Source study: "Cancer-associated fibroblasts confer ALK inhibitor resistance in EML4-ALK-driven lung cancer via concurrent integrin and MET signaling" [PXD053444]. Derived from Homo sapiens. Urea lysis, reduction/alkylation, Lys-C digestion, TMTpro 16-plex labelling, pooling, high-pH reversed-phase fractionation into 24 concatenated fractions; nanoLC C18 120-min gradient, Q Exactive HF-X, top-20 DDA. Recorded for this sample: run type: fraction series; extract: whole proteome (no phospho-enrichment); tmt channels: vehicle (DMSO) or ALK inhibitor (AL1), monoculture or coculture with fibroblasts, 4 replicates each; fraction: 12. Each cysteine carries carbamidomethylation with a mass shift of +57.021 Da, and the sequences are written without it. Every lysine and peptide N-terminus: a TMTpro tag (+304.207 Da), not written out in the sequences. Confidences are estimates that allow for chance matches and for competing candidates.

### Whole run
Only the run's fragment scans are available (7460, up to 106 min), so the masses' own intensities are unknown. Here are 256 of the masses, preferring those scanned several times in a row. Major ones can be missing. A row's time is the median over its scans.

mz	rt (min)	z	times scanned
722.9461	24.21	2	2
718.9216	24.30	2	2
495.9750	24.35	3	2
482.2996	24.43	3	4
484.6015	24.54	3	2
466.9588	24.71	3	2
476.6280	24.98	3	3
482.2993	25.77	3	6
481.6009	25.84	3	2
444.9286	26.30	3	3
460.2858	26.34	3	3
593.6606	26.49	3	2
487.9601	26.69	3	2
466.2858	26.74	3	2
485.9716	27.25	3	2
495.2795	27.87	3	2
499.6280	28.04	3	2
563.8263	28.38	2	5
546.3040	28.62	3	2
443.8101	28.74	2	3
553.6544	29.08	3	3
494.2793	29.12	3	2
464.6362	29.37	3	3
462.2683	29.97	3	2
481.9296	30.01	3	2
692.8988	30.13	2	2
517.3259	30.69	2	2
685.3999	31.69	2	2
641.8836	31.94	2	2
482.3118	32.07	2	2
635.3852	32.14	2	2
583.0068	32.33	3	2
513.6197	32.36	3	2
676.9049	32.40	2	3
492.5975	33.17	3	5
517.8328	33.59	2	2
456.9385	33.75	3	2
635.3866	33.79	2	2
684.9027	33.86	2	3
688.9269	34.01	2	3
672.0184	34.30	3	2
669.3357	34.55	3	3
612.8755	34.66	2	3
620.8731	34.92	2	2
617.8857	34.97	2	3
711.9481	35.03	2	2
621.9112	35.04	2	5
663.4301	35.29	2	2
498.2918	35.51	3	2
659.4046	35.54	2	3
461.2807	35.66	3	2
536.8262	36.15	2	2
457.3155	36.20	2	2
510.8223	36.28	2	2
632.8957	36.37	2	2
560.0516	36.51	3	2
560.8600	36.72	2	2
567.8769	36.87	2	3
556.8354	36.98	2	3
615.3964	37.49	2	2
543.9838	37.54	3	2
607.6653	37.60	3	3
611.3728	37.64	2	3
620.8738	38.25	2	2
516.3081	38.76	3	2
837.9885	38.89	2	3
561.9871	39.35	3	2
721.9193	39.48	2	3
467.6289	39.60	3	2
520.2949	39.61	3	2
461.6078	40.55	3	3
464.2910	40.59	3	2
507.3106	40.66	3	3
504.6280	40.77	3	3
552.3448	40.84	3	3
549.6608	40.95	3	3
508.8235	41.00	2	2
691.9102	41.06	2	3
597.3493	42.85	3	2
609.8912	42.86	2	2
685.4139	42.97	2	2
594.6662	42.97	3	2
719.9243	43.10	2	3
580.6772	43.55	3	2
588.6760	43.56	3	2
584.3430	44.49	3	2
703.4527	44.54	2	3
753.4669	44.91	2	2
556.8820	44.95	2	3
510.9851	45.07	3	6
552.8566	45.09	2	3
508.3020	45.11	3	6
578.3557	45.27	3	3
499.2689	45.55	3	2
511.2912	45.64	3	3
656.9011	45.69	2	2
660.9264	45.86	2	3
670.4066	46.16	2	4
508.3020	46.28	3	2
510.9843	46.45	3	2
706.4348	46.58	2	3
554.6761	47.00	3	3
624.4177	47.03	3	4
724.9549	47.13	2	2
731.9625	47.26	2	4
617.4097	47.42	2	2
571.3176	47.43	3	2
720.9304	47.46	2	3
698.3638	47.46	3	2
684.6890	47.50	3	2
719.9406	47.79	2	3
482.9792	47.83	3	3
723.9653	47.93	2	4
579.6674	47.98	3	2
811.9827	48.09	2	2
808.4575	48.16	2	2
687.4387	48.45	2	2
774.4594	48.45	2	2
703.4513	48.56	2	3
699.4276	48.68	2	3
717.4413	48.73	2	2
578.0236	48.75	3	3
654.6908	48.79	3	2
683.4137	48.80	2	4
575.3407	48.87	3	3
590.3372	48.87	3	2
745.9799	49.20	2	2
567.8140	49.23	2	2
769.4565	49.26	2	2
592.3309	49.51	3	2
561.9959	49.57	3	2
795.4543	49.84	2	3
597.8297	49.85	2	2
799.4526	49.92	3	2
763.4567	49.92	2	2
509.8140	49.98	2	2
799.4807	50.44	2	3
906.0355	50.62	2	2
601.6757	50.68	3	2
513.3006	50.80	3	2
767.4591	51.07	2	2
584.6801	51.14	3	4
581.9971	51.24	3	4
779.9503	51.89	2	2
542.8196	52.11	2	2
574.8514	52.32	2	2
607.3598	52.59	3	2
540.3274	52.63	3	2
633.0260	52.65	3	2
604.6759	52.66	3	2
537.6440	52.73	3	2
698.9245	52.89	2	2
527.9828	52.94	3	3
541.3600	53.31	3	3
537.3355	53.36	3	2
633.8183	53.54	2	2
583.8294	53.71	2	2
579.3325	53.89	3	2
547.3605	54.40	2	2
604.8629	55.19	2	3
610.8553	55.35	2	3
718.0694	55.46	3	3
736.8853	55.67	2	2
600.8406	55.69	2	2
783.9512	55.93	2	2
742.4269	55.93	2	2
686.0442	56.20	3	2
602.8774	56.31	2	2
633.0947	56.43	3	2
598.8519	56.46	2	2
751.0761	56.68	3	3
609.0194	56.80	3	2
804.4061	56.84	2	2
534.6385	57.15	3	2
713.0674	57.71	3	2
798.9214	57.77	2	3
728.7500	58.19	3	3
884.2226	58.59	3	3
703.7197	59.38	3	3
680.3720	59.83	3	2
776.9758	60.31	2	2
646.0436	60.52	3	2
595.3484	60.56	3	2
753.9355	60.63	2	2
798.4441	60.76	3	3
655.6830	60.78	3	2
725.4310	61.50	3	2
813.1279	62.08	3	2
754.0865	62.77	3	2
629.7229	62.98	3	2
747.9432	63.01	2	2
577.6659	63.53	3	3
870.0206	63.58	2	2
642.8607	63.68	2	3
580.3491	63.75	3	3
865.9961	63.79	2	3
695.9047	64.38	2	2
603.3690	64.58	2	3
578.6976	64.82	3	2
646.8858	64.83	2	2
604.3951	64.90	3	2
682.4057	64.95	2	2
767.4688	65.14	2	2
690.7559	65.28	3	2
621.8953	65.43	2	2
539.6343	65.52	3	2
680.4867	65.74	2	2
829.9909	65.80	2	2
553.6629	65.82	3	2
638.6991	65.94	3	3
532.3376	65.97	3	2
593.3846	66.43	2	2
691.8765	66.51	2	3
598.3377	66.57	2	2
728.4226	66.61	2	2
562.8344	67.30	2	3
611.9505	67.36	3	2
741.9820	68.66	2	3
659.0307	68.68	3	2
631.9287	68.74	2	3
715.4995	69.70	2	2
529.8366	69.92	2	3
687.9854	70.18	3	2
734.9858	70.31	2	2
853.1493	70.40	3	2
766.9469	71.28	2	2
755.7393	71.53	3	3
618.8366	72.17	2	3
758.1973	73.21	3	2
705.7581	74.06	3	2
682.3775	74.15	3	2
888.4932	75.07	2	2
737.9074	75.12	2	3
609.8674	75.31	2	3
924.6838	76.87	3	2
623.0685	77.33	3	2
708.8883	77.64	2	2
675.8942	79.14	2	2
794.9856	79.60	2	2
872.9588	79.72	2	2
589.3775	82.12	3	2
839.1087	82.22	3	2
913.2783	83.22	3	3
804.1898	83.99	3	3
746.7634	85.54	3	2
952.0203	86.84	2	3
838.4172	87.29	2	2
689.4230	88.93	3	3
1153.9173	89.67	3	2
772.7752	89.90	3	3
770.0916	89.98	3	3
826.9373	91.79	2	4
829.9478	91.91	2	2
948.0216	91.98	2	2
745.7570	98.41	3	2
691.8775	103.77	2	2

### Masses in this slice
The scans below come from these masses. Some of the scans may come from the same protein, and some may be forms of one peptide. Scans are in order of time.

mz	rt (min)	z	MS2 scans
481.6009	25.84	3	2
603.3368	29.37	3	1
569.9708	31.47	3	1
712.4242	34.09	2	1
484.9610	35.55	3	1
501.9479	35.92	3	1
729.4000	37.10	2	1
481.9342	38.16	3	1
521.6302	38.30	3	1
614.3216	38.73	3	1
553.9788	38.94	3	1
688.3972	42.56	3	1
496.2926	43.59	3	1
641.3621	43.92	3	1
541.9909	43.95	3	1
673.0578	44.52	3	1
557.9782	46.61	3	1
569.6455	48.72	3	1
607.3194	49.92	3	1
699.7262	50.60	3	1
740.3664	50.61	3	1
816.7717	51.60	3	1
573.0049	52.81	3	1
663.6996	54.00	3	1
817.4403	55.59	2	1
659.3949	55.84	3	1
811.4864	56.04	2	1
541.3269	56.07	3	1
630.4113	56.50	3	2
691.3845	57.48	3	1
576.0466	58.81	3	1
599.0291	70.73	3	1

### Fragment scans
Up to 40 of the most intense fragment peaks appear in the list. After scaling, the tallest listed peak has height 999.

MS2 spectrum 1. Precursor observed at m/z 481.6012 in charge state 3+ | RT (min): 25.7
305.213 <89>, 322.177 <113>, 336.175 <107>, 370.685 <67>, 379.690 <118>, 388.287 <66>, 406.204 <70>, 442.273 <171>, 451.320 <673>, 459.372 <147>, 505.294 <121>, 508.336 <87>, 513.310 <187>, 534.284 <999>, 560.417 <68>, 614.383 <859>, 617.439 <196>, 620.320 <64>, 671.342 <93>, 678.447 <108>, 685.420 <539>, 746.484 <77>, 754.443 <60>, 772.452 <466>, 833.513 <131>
Candidate: NDHSAYK
Match probability: 99%
Protein: Cytoplasmic FMR1-interacting protein 1 (CYFIP1, Q7L576) (or a close relative)
Assigned peaks:
451.320  y1
614.383  y2
685.420  y3
772.452  y4
534.284  b2
671.342  b3
336.175  b3++
379.690  b4++
754.443  y4-H2O
370.685  b4-H2O++
406.204  b5-H2O++
305.213  intact tag

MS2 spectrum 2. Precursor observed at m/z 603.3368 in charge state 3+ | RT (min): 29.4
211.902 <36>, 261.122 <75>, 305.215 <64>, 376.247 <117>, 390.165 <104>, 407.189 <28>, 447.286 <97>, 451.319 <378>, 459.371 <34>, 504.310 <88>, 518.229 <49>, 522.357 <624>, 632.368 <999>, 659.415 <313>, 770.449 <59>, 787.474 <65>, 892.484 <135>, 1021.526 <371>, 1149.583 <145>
Candidate: AAGQPYEQHAK
Match probability: 99%
Protein: Cyclin-G-associated kinase (GAK, O14976)
Assigned peaks:
451.319  y1
522.357  y2
659.415  y3
787.474  y4
376.247  b1
447.286  b2
504.310  b3
632.368  b4
892.484  b6
1021.526  b7
1149.583  b8
770.449  y4-NH3
261.122  internal PY
390.165  internal PYE
305.215  intact tag

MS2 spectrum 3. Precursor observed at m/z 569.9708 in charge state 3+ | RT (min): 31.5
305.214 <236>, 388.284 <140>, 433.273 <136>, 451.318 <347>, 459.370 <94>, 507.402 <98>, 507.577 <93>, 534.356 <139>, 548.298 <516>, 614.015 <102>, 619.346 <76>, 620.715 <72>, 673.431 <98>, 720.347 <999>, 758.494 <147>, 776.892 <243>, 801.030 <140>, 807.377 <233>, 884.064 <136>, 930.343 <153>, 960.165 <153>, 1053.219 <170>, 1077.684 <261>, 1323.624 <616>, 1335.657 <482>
Candidate: QDGDSFRM[Oxidation]K
Match probability: 99%
Protein: Cytoplasmic dynein 1 heavy chain 1 (DYNC1H1, Q14204)
Assigned peaks:
451.318  y1
433.273  b1
548.298  b2
720.347  b4
807.377  b5
534.356  y2-CH4SO
305.214  intact tag

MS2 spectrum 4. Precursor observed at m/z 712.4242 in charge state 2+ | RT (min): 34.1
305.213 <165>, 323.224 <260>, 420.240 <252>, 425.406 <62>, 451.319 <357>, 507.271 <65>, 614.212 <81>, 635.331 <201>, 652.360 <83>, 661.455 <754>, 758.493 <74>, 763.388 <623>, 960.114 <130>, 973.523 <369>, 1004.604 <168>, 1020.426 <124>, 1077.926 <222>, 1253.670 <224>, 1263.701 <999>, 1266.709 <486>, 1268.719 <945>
Candidate: DSQQPIK
Match probability: 98%
Protein: pre-mRNA 3' end processing protein WDR33 (WDR33, Q9C0J8)
Assigned peaks:
451.319  y1
661.455  y3
1004.604  y6
420.240  b1
507.271  b2
635.331  b3
763.388  b4
973.523  b6
305.213  intact tag

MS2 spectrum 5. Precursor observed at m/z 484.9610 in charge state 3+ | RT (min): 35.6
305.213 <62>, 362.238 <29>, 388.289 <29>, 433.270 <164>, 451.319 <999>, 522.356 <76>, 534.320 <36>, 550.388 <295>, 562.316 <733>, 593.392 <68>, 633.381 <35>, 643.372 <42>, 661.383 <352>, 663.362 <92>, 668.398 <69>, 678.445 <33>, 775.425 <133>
Candidate: GAEVNQVK
Match probability: 99%
Protein: Unconventional myosin-Ib (MYO1B, O43795)
Assigned peaks:
451.319  y1
550.388  y2
678.445  y3
362.238  b1
433.270  b2
562.316  b3
661.383  b4
775.425  b5
643.372  b4-H2O
534.320  a3
305.213  intact tag

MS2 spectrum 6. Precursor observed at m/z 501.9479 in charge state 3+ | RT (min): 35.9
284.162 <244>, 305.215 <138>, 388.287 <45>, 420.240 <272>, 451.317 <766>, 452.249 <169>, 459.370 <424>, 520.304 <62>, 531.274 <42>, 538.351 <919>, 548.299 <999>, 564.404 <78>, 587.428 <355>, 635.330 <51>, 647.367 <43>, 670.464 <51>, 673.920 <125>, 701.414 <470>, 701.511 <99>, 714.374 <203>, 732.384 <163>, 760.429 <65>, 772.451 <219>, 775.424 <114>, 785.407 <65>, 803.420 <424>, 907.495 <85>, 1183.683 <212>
Candidate: DQPSAYSK
Match probability: 99%
Protein: Elongation factor Ts, mitochondrial (TSFM, P43897)
Assigned peaks:
451.317  y1
538.351  y2
701.414  y3
772.451  y4
420.240  b1
548.299  b2
732.384  b4
803.420  b5
531.274  b2-NH3
714.374  b4-H2O
785.407  b5-H2O
520.304  a2
775.424  a5
305.215  intact tag

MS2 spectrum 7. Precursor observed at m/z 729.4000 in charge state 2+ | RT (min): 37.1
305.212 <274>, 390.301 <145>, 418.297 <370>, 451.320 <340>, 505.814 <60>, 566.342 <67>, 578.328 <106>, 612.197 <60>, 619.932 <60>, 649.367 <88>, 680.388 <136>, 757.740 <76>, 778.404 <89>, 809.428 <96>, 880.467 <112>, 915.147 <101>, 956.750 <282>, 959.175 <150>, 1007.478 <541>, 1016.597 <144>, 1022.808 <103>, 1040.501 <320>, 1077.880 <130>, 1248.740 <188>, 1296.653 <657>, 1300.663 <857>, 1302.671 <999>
Candidate: ICAENDK
Match probability: 99%
Protein: E3 ubiquitin-protein ligase CBL (CBL, P22681) (or a close relative)
Assigned peaks:
451.320  y1
566.342  y2
680.388  y3
809.428  y4
880.467  y5
1040.501  y6
418.297  b1
578.328  b2
649.367  b3
778.404  b4
1007.478  b6
390.301  a1
305.212  intact tag

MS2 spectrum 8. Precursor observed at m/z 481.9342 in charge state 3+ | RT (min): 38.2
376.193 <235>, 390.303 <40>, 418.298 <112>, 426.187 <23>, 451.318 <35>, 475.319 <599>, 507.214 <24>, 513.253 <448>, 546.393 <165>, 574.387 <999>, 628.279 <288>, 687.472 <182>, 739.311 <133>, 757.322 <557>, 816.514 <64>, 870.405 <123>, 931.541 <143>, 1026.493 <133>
Candidate: LGVIEDHSNR
Match probability: 99%
Protein: Endoplasmin (HSP90B1, P14625) (or a close relative)
Assigned peaks:
376.193  y3
513.253  y4
628.279  y5
757.322  y6
870.405  y7
1026.493  y9
418.298  b1
475.319  b2
574.387  b3
687.472  b4
816.514  b5
931.541  b6
739.311  y6-H2O
390.303  a1
546.393  a3

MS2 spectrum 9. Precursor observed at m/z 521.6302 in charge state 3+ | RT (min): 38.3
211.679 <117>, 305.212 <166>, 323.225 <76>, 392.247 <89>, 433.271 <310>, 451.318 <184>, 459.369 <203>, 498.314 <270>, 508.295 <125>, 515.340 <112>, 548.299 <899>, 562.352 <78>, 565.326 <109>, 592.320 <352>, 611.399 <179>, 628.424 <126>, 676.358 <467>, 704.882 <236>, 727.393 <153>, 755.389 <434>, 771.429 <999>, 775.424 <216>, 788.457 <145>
Candidate: QDQVCIARLR
Match probability: 99%
Protein: Eukaryotic peptide chain release factor GTP-binding subunit ERF3B (GSPT2, Q8IYD1) (or a close relative)
Assigned peaks:
515.340  y4
628.424  y5
788.457  y6
508.295  y8++
433.271  b1
548.299  b2
676.358  b3
775.424  b4
498.314  y4-NH3
611.399  y5-NH3
771.429  y6-NH3
305.212  intact tag

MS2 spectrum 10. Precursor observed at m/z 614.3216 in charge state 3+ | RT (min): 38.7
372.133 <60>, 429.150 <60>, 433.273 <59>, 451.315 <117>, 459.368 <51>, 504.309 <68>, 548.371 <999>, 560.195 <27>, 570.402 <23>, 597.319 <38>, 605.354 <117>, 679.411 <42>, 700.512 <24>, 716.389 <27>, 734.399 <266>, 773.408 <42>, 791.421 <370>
Candidate: QATEGPCNMPK
Match probability: 99%
Protein: Enoyl-CoA delta isomerase 2 (ECI2, O75521)
Assigned peaks:
451.315  y1
548.371  y2
679.411  y3
433.273  b1
504.309  b2
605.354  b3
734.399  b4
791.421  b5
716.389  b4-H2O
773.408  b5-H2O
372.133  internal PCN

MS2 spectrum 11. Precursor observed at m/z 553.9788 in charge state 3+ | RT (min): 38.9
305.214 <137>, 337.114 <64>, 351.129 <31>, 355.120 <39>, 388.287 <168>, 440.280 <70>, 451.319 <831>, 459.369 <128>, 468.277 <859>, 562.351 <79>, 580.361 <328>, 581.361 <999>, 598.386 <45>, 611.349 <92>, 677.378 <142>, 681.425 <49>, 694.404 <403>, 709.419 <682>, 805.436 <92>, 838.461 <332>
Candidate: YIQEQNEK
Match probability: 99%
Protein: Golgin subfamily A member 7 (GOLGA7, Q7Z5G4) (or a close relative)
Assigned peaks:
451.319  y1
580.361  y2
694.404  y3
468.277  b1
581.361  b2
709.419  b3
838.461  b4
562.351  y2-H2O
677.378  y3-NH3
805.436  y4-NH3
440.280  a1
681.425  a3
305.214  intact tag

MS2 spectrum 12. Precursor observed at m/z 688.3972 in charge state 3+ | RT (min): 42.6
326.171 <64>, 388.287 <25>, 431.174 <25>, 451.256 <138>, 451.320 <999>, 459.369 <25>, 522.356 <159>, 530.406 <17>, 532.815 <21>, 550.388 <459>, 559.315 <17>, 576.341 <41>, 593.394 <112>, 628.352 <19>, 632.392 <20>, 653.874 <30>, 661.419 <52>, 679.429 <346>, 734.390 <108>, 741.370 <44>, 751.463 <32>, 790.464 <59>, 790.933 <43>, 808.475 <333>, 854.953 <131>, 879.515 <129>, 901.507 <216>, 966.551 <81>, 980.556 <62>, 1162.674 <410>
Candidate: RDPIDPVSAGASAAK
Match probability: 99%
Protein: Synaptojanin-2 (SYNJ2, O15056)
Assigned peaks:
451.320  y1
522.356  y2
593.394  y3
751.463  y5
879.515  y7
966.551  y8
1162.674  y10
576.341  b2
901.507  b5
451.256  b5++
628.352  b9++
559.315  b2-NH3
980.556  b6-H2O
326.171  internal DPI

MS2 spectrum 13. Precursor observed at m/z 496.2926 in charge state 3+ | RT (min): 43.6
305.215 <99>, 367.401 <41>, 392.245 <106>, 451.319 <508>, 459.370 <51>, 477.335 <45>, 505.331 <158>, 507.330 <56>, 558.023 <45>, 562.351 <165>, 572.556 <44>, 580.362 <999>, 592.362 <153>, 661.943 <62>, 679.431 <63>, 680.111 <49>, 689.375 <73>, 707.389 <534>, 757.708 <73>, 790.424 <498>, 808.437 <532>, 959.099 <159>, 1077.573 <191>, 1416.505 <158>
Candidate: SLSDTVEK
Match probability: 99%
Protein: Dynactin subunit 1 (DCTN1, Q14203)
Assigned peaks:
451.319  y1
580.362  y2
679.431  y3
392.245  b1
505.331  b2
592.362  b3
707.389  b4
808.437  b5
562.351  y2-H2O
689.375  b4-H2O
790.424  b5-H2O
477.335  a2
305.215  intact tag

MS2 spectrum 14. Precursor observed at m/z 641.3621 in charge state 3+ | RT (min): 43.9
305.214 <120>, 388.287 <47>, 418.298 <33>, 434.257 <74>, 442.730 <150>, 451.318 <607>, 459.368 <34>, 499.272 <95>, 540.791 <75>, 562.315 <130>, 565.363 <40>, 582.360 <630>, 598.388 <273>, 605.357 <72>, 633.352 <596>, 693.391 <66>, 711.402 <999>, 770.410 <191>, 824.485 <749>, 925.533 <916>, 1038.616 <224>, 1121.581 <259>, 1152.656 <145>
Candidate: EQAHNLTIEMK
Match probability: 99%
Protein: Uveal autoantigen with coiled-coil domains and ankyrin repeats (UACA, Q9BZF9)
Assigned peaks:
451.318  y1
582.360  y2
711.402  y3
824.485  y4
925.533  y5
1038.616  y6
1152.656  y7
434.257  b1
562.315  b2
633.352  b3
770.410  b4
442.730  b5++
499.272  b6++
693.391  y3-H2O
540.791  b7-H2O++
605.357  a3
305.214  intact tag

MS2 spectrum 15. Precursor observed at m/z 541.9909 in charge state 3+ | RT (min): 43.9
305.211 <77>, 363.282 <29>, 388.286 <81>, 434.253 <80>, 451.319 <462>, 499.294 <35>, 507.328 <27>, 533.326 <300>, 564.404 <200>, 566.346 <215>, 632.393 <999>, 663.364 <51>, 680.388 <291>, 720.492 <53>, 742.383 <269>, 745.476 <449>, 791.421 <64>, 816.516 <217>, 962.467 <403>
Candidate: EVVIAQNDK
Match probability: 99%
Protein: Protein transport protein Sec31A (SEC31A, O94979)
Assigned peaks:
451.319  y1
566.346  y2
680.388  y3
434.253  b1
533.326  b2
632.393  b3
745.476  b4
816.516  b5
663.364  y3-NH3
791.421  y4-NH3

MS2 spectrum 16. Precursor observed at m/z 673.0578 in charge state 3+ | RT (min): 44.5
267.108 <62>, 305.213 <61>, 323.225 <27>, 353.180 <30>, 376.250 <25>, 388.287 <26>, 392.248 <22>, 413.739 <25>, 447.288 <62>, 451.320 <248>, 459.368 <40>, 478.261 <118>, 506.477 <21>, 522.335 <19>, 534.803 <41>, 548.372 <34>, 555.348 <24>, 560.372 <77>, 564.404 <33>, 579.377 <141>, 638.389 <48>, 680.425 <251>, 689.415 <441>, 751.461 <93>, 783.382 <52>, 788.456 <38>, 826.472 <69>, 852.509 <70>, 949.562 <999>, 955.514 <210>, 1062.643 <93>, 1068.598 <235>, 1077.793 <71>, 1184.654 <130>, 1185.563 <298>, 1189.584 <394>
Candidate: AAIEHELPTATQK
Match probability: 99%
Protein: Protein phosphatase 1 regulatory subunit 21 (PPP1R21, Q6ZMI0)
Assigned peaks:
451.320  y1
579.377  y2
680.425  y3
751.461  y4
852.509  y5
949.562  y6
1062.643  y7
376.250  b1
447.288  b2
560.372  b3
689.415  b4
826.472  b5
413.739  b5++
955.514  b6
478.261  b6++
1068.598  b7
534.803  b7++
267.108  internal EH
305.213  intact tag

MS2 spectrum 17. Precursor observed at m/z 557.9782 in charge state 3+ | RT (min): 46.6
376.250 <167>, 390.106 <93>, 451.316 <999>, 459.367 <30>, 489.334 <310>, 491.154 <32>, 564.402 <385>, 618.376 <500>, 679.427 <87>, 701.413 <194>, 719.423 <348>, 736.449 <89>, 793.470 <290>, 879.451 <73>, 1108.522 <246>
Candidate: ALETCGGDLK
Match probability: 99%
Protein: Elongation factor Ts, mitochondrial (TSFM, P43897)
Assigned peaks:
451.316  y1
564.402  y2
679.427  y3
736.449  y4
793.470  y5
376.250  b1
489.334  b2
618.376  b3
719.423  b4
879.451  b5
1108.522  b8
701.413  b4-H2O
390.106  internal CGGD

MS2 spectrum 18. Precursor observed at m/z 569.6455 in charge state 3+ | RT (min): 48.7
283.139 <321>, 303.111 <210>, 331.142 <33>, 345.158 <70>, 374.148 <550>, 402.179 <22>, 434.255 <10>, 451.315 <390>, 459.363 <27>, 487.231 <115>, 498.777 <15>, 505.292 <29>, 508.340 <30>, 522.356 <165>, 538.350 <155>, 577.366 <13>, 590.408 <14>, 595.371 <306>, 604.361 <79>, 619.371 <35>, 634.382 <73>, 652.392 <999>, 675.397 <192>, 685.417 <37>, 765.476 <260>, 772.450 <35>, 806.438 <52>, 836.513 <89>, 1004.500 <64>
Candidate: EAVAMESYAK
Match probability: 99%
Protein: T-complex protein 1 subunit beta (CCT2, P78371)
Assigned peaks:
451.315  y1
522.356  y2
685.417  y3
772.450  y4
434.255  b1
505.292  b2
604.361  b3
675.397  b4
806.438  b5
1004.500  b7-H2O

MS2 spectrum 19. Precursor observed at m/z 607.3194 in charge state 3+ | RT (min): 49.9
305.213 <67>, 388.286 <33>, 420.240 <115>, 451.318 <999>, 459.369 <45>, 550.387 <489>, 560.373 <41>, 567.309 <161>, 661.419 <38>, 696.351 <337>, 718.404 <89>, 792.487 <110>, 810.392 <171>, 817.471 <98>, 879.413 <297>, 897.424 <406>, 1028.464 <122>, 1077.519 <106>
Candidate: DFENSMNQVK
Match probability: 99%
Protein: Enoyl-CoA delta isomerase 2 (ECI2, O75521)
Assigned peaks:
451.318  y1
550.387  y2
792.487  y4
420.240  b1
567.309  b2
696.351  b3
810.392  b4
897.424  b5
1028.464  b6
661.419  y3-NH3
879.413  b5-H2O
305.213  intact tag

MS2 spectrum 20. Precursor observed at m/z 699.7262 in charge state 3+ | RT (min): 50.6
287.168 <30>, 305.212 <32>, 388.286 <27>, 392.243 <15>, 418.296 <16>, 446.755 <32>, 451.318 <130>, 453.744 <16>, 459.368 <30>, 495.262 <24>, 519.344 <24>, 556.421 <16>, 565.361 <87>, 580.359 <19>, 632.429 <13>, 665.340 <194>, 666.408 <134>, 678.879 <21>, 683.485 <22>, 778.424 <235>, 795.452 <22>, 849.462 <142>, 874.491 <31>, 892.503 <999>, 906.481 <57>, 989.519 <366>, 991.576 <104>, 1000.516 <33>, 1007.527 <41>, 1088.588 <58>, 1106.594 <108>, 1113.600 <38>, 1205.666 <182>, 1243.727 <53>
Candidate: STGDIAGTVVPETNK
Match probability: 99%
Protein: Tight junction protein 2 (TJP2, Q9UDY2)
Assigned peaks:
451.318  y1
565.361  y2
666.408  y3
795.452  y4
892.503  y5
446.755  y5++
991.576  y6
392.243  b1
665.340  b4
778.424  b5
849.462  b6
906.481  b7
1007.527  b8
1106.594  b9
1205.666  b10
874.491  y5-H2O
989.519  b8-H2O
1088.588  b9-H2O
305.212  intact tag

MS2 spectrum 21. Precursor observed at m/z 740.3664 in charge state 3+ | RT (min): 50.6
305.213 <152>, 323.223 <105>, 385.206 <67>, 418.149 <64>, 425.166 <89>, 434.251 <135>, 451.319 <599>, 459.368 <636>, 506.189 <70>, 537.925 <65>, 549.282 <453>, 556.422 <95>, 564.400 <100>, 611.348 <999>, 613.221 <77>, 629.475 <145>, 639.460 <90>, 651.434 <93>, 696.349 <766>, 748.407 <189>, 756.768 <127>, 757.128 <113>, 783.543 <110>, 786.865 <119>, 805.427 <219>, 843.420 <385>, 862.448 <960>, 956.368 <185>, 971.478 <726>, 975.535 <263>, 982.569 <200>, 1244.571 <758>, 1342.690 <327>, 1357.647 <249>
Candidate: EDFFQSGEIGGHCK
Match probability: 90%
Protein: EGF domain-specific O-linked N-acetylglucosamine transferase (EOGT, Q5NDL2)
Assigned peaks:
451.319  y1
611.348  y2
748.407  y3
805.427  y4
862.448  y5
975.535  y6
434.251  b1
549.282  b2
696.349  b3
843.420  b4
971.478  b5
1244.571  b8
1357.647  b9
305.213  intact tag

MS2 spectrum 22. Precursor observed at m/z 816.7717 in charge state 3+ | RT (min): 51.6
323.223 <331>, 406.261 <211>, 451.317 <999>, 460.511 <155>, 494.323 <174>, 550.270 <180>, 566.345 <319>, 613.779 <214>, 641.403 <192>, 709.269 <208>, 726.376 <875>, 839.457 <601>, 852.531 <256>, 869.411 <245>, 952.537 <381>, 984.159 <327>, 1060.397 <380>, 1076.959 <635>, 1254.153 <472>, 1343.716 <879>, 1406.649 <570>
Candidate: TAGSVRGGDEVYLLCDK
Match probability: 90%
Protein: Nuclear factor NF-kappa-B p100 subunit (NFKB2, Q00653)
Assigned peaks:
451.317  y1
566.345  y2
726.376  y3
839.457  y4
952.537  y5
1343.716  y8
406.261  b1
550.270  internal YLLC

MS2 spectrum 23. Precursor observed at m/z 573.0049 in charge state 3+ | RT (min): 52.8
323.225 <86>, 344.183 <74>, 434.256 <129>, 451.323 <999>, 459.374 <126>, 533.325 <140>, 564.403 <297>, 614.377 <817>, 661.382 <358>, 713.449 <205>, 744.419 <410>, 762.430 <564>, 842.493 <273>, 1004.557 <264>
Candidate: EVQTIEVYK
Match probability: 99%
Protein: THO complex subunit 6 (THOC6, Q86W42)
Assigned peaks:
451.323  y1
614.377  y2
713.449  y3
842.493  y4
434.256  b1
533.325  b2
661.382  b3
762.430  b4
1004.557  b6
744.419  b4-H2O
344.183  internal TIE

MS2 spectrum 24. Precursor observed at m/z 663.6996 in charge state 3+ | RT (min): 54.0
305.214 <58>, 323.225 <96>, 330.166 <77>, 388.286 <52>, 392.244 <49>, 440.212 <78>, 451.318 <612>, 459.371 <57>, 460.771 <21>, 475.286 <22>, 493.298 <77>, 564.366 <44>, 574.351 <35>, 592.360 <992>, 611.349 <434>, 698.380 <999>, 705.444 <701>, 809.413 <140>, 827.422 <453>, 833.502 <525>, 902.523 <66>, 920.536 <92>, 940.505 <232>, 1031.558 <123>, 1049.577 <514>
Candidate: STVLQSELESCK
Match probability: 99%
Protein: Geranylgeranyl transferase type-2 subunit alpha (RABGGTA, Q92696)
Assigned peaks:
451.318  y1
611.349  y2
698.380  y3
827.422  y4
940.505  y5
392.244  b1
592.360  b3
705.444  b4
833.502  b5
920.536  b6
1049.577  b7
809.413  y4-H2O
475.286  b2-H2O
574.351  b3-H2O
902.523  b6-H2O
1031.558  b7-H2O
564.366  a3
330.166  internal SEL
305.214  intact tag

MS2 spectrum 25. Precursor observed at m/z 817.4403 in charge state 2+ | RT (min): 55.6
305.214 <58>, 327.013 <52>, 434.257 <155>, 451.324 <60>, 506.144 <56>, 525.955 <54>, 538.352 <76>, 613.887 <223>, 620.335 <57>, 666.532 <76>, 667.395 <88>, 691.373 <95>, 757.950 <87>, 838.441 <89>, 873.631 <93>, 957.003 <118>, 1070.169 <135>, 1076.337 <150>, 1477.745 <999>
Candidate: EWAFEESK
Match probability: 99%
Protein: L-aminoadipate-semialdehyde dehydrogenase-phosphopantetheinyl transferase (AASDHPPT, Q9NRN7)
Assigned peaks:
451.324  y1
538.352  y2
667.395  y3
434.257  b1
620.335  b2
691.373  b3
838.441  b4
305.214  intact tag

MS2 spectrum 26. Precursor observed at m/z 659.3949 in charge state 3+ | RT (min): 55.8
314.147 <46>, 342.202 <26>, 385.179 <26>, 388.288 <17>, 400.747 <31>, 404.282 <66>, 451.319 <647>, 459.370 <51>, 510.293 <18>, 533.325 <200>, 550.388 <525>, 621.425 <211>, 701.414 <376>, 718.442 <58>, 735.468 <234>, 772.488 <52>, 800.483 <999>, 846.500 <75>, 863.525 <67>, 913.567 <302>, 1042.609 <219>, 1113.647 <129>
Candidate: VEPAVIEAQNAVK
Match probability: 99%
Protein: Cytoplasmic dynein 1 heavy chain 1 (DYNC1H1, Q14204)
Assigned peaks:
451.319  y1
550.388  y2
621.425  y3
735.468  y4
863.525  y5
404.282  b1
533.325  b2
701.414  b4
800.483  b5
913.567  b6
1042.609  b7
1113.647  b8
718.442  y4-NH3
846.500  y5-NH3
772.488  a5
314.147  internal AQN
342.202  internal VIE
510.293  internal PAVIE

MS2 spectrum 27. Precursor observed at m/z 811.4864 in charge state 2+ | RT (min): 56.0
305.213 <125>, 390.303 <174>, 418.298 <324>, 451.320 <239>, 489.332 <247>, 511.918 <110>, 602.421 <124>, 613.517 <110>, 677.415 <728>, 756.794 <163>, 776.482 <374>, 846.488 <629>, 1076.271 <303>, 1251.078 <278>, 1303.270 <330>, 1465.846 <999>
Candidate: IALEDVPEK
Match probability: 99%
Protein: mRNA cap guanine-N(7) methyltransferase (RNMT, O43148)
Assigned peaks:
451.320  y1
677.415  y3
776.482  y4
418.298  b1
489.332  b2
602.421  b3
846.488  b5
390.303  a1
305.213  intact tag

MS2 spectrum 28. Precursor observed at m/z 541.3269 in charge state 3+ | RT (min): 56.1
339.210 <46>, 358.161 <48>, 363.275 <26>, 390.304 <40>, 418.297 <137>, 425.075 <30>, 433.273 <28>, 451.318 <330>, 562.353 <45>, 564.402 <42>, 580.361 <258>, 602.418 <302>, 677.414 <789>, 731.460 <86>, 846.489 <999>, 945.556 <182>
Same neutral mass as scan 27, at another charge and at about the same time. Recurring here: scan 27's b1, b3, b5, y1 and y3.
Candidate: IALEDVPEK
Match probability: 99%
Protein: mRNA cap guanine-N(7) methyltransferase (RNMT, O43148)
Assigned peaks:
451.318  y1
580.361  y2
677.414  y3
339.210  y3++
418.297  b1
602.418  b3
731.460  b4
846.489  b5
945.556  b6
562.353  y2-H2O
390.304  a1
358.161  internal LED

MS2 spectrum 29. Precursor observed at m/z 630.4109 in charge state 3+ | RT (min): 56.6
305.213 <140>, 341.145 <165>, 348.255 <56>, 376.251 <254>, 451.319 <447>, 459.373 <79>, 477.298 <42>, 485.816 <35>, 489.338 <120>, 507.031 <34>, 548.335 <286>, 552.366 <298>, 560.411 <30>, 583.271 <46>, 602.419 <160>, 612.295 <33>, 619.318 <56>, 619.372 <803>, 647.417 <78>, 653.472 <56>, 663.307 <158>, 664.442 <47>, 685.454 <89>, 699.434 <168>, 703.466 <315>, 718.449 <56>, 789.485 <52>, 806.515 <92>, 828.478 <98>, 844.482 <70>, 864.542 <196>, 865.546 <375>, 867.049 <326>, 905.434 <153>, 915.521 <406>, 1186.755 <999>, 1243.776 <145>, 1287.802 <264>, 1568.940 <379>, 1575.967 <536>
Candidate: ALLTPVAIAAGRK
Match probability: 99%
Protein: Glutathione reductase, mitochondrial (GSR, P00390)
Assigned peaks:
451.319  y1
664.442  y3
806.515  y5
1186.755  y9
1287.802  y10
376.251  b1
489.338  b2
602.419  b3
703.466  b4
647.417  y3-NH3
718.449  y4-NH3
789.485  y5-NH3
685.454  b4-H2O
348.255  a1
305.213  intact tag

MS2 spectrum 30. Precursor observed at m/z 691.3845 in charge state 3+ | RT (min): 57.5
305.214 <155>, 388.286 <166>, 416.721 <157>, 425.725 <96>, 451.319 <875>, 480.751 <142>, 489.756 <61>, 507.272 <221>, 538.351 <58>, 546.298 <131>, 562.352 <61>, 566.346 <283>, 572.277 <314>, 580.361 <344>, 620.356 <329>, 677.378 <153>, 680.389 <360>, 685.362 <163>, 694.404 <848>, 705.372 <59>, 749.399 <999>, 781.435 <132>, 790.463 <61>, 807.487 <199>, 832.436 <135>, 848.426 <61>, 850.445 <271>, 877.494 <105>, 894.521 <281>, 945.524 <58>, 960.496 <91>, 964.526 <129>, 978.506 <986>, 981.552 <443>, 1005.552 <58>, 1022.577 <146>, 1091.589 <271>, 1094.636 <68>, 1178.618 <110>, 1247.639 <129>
Candidate: SDLETQISSLNEK
Match probability: 99%
Protein: Uveal autoantigen with coiled-coil domains and ankyrin repeats (UACA, Q9BZF9)
Assigned peaks:
451.319  y1
580.361  y2
694.404  y3
807.487  y4
894.521  y5
981.552  y6
1094.636  y7
507.272  b2
620.356  b3
749.399  b4
850.445  b5
978.506  b6
1091.589  b7
1178.618  b8
562.352  y2-H2O
677.378  y3-NH3
790.463  y4-NH3
877.494  y5-NH3
964.526  y6-NH3
832.436  b5-H2O
960.496  b6-H2O
1247.639  b9-H2O
305.214  intact tag

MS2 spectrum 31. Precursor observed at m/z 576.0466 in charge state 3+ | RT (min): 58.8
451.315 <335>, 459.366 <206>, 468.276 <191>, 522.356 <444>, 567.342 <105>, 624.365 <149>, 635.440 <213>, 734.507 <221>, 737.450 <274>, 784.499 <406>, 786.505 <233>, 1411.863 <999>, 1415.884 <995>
Candidate: YVGLVRVLAK
Match probability: 99%
Protein: Leucine-rich PPR motif-containing protein, mitochondrial (LRPPRC, P42704)
Assigned peaks:
451.315  y1
522.356  y2
635.440  y3
734.507  y4
468.276  b1
567.342  b2
624.365  b3
737.450  b4

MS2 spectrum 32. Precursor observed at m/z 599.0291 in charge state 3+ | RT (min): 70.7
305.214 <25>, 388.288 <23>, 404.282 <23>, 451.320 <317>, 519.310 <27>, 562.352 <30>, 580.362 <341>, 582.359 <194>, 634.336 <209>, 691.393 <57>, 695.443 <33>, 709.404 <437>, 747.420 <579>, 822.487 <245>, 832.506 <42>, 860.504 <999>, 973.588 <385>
Candidate: VDDLLIIEEK
Match probability: 99%
Protein: Cytoplasmic dynein 1 heavy chain 1 (DYNC1H1, Q14204)
Assigned peaks:
451.320  y1
580.362  y2
709.404  y3
822.487  y4
404.282  b1
519.310  b2
634.336  b3
747.420  b4
860.504  b5
973.588  b6
562.352  y2-H2O
691.393  y3-H2O
832.506  a5
305.214  intact tag

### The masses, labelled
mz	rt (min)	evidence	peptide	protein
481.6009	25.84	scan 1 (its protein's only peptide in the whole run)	NDHSAYK	CYFIP1 (or a close relative) (rests on one peptide)
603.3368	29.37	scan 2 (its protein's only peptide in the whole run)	AAGQPYEQHAK	GAK (rests on one peptide)
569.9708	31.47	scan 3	QDGDSFRM[Oxidation]K	DYNC1H1
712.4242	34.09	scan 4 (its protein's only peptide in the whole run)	DSQQPIK	WDR33 (rests on one peptide)
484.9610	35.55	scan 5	GAEVNQVK	MYO1B
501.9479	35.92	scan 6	DQPSAYSK	TSFM
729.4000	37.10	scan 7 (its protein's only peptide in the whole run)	ICAENDK	CBL (or a close relative) (rests on one peptide)
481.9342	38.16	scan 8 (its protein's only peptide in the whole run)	LGVIEDHSNR	HSP90B1 (or a close relative) (rests on one peptide)
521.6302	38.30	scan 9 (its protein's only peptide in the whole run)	QDQVCIARLR	GSPT2 (or a close relative) (rests on one peptide)
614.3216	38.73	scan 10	QATEGPCNMPK	ECI2
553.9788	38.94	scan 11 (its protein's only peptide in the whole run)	YIQEQNEK	GOLGA7 (or a close relative) (rests on one peptide)
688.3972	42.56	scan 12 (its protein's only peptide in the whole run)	RDPIDPVSAGASAAK	SYNJ2 (rests on one peptide)
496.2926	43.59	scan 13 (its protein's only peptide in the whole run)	SLSDTVEK	DCTN1 (rests on one peptide)
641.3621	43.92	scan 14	EQAHNLTIEMK	UACA
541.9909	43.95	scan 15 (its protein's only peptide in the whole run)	EVVIAQNDK	SEC31A (rests on one peptide)
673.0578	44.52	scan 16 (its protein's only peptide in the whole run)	AAIEHELPTATQK	PPP1R21 (rests on one peptide)
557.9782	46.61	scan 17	ALETCGGDLK	TSFM
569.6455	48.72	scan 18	EAVAMESYAK	CCT2
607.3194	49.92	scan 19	DFENSMNQVK	ECI2
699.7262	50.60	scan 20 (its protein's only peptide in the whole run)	STGDIAGTVVPETNK	TJP2 (rests on one peptide)
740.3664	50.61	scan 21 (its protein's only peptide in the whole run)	EDFFQSGEIGGHCK	EOGT (rests on one peptide)
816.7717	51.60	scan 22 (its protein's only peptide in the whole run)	TAGSVRGGDEVYLLCDK	NFKB2 (rests on one peptide)
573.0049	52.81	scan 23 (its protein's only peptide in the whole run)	EVQTIEVYK	THOC6 (rests on one peptide)
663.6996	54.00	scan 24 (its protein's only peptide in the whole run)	STVLQSELESCK	RABGGTA (rests on one peptide)
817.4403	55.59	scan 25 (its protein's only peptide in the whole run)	EWAFEESK	AASDHPPT (rests on one peptide)
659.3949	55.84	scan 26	VEPAVIEAQNAVK	DYNC1H1
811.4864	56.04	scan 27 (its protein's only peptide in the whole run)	IALEDVPEK	RNMT (rests on one peptide)
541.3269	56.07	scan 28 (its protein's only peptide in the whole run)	IALEDVPEK	RNMT (rests on one peptide)
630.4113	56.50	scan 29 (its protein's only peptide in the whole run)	ALLTPVAIAAGRK	GSR (rests on one peptide)
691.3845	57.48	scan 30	SDLETQISSLNEK	UACA
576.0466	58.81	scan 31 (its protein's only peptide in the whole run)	YVGLVRVLAK	LRPPRC (rests on one peptide)
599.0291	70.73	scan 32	VDDLLIIEEK	DYNC1H1

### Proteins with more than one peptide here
- Scans 3, 26 and 32: 3 peptides of Cytoplasmic dynein 1 heavy chain 1 (DYNC1H1, Q14204). These scans cover residues 684-692, 847-856 and 3285-3297 of its 4646 residues.
- Scans 6 and 17: 2 peptides of Elongation factor Ts, mitochondrial (TSFM, P43897). These scans cover residues 67-76 and 154-161 of its 325 residues.
- Scans 10 and 19: 2 peptides of Enoyl-CoA delta isomerase 2 (ECI2, O75521). These scans cover residues 42-51 and 71-81 of its 394 residues.
- Scans 14 and 30: 2 peptides of Uveal autoantigen with coiled-coil domains and ankyrin repeats (UACA, Q9BZF9). These scans cover residues 731-741 and 1234-1246 of its 1416 residues.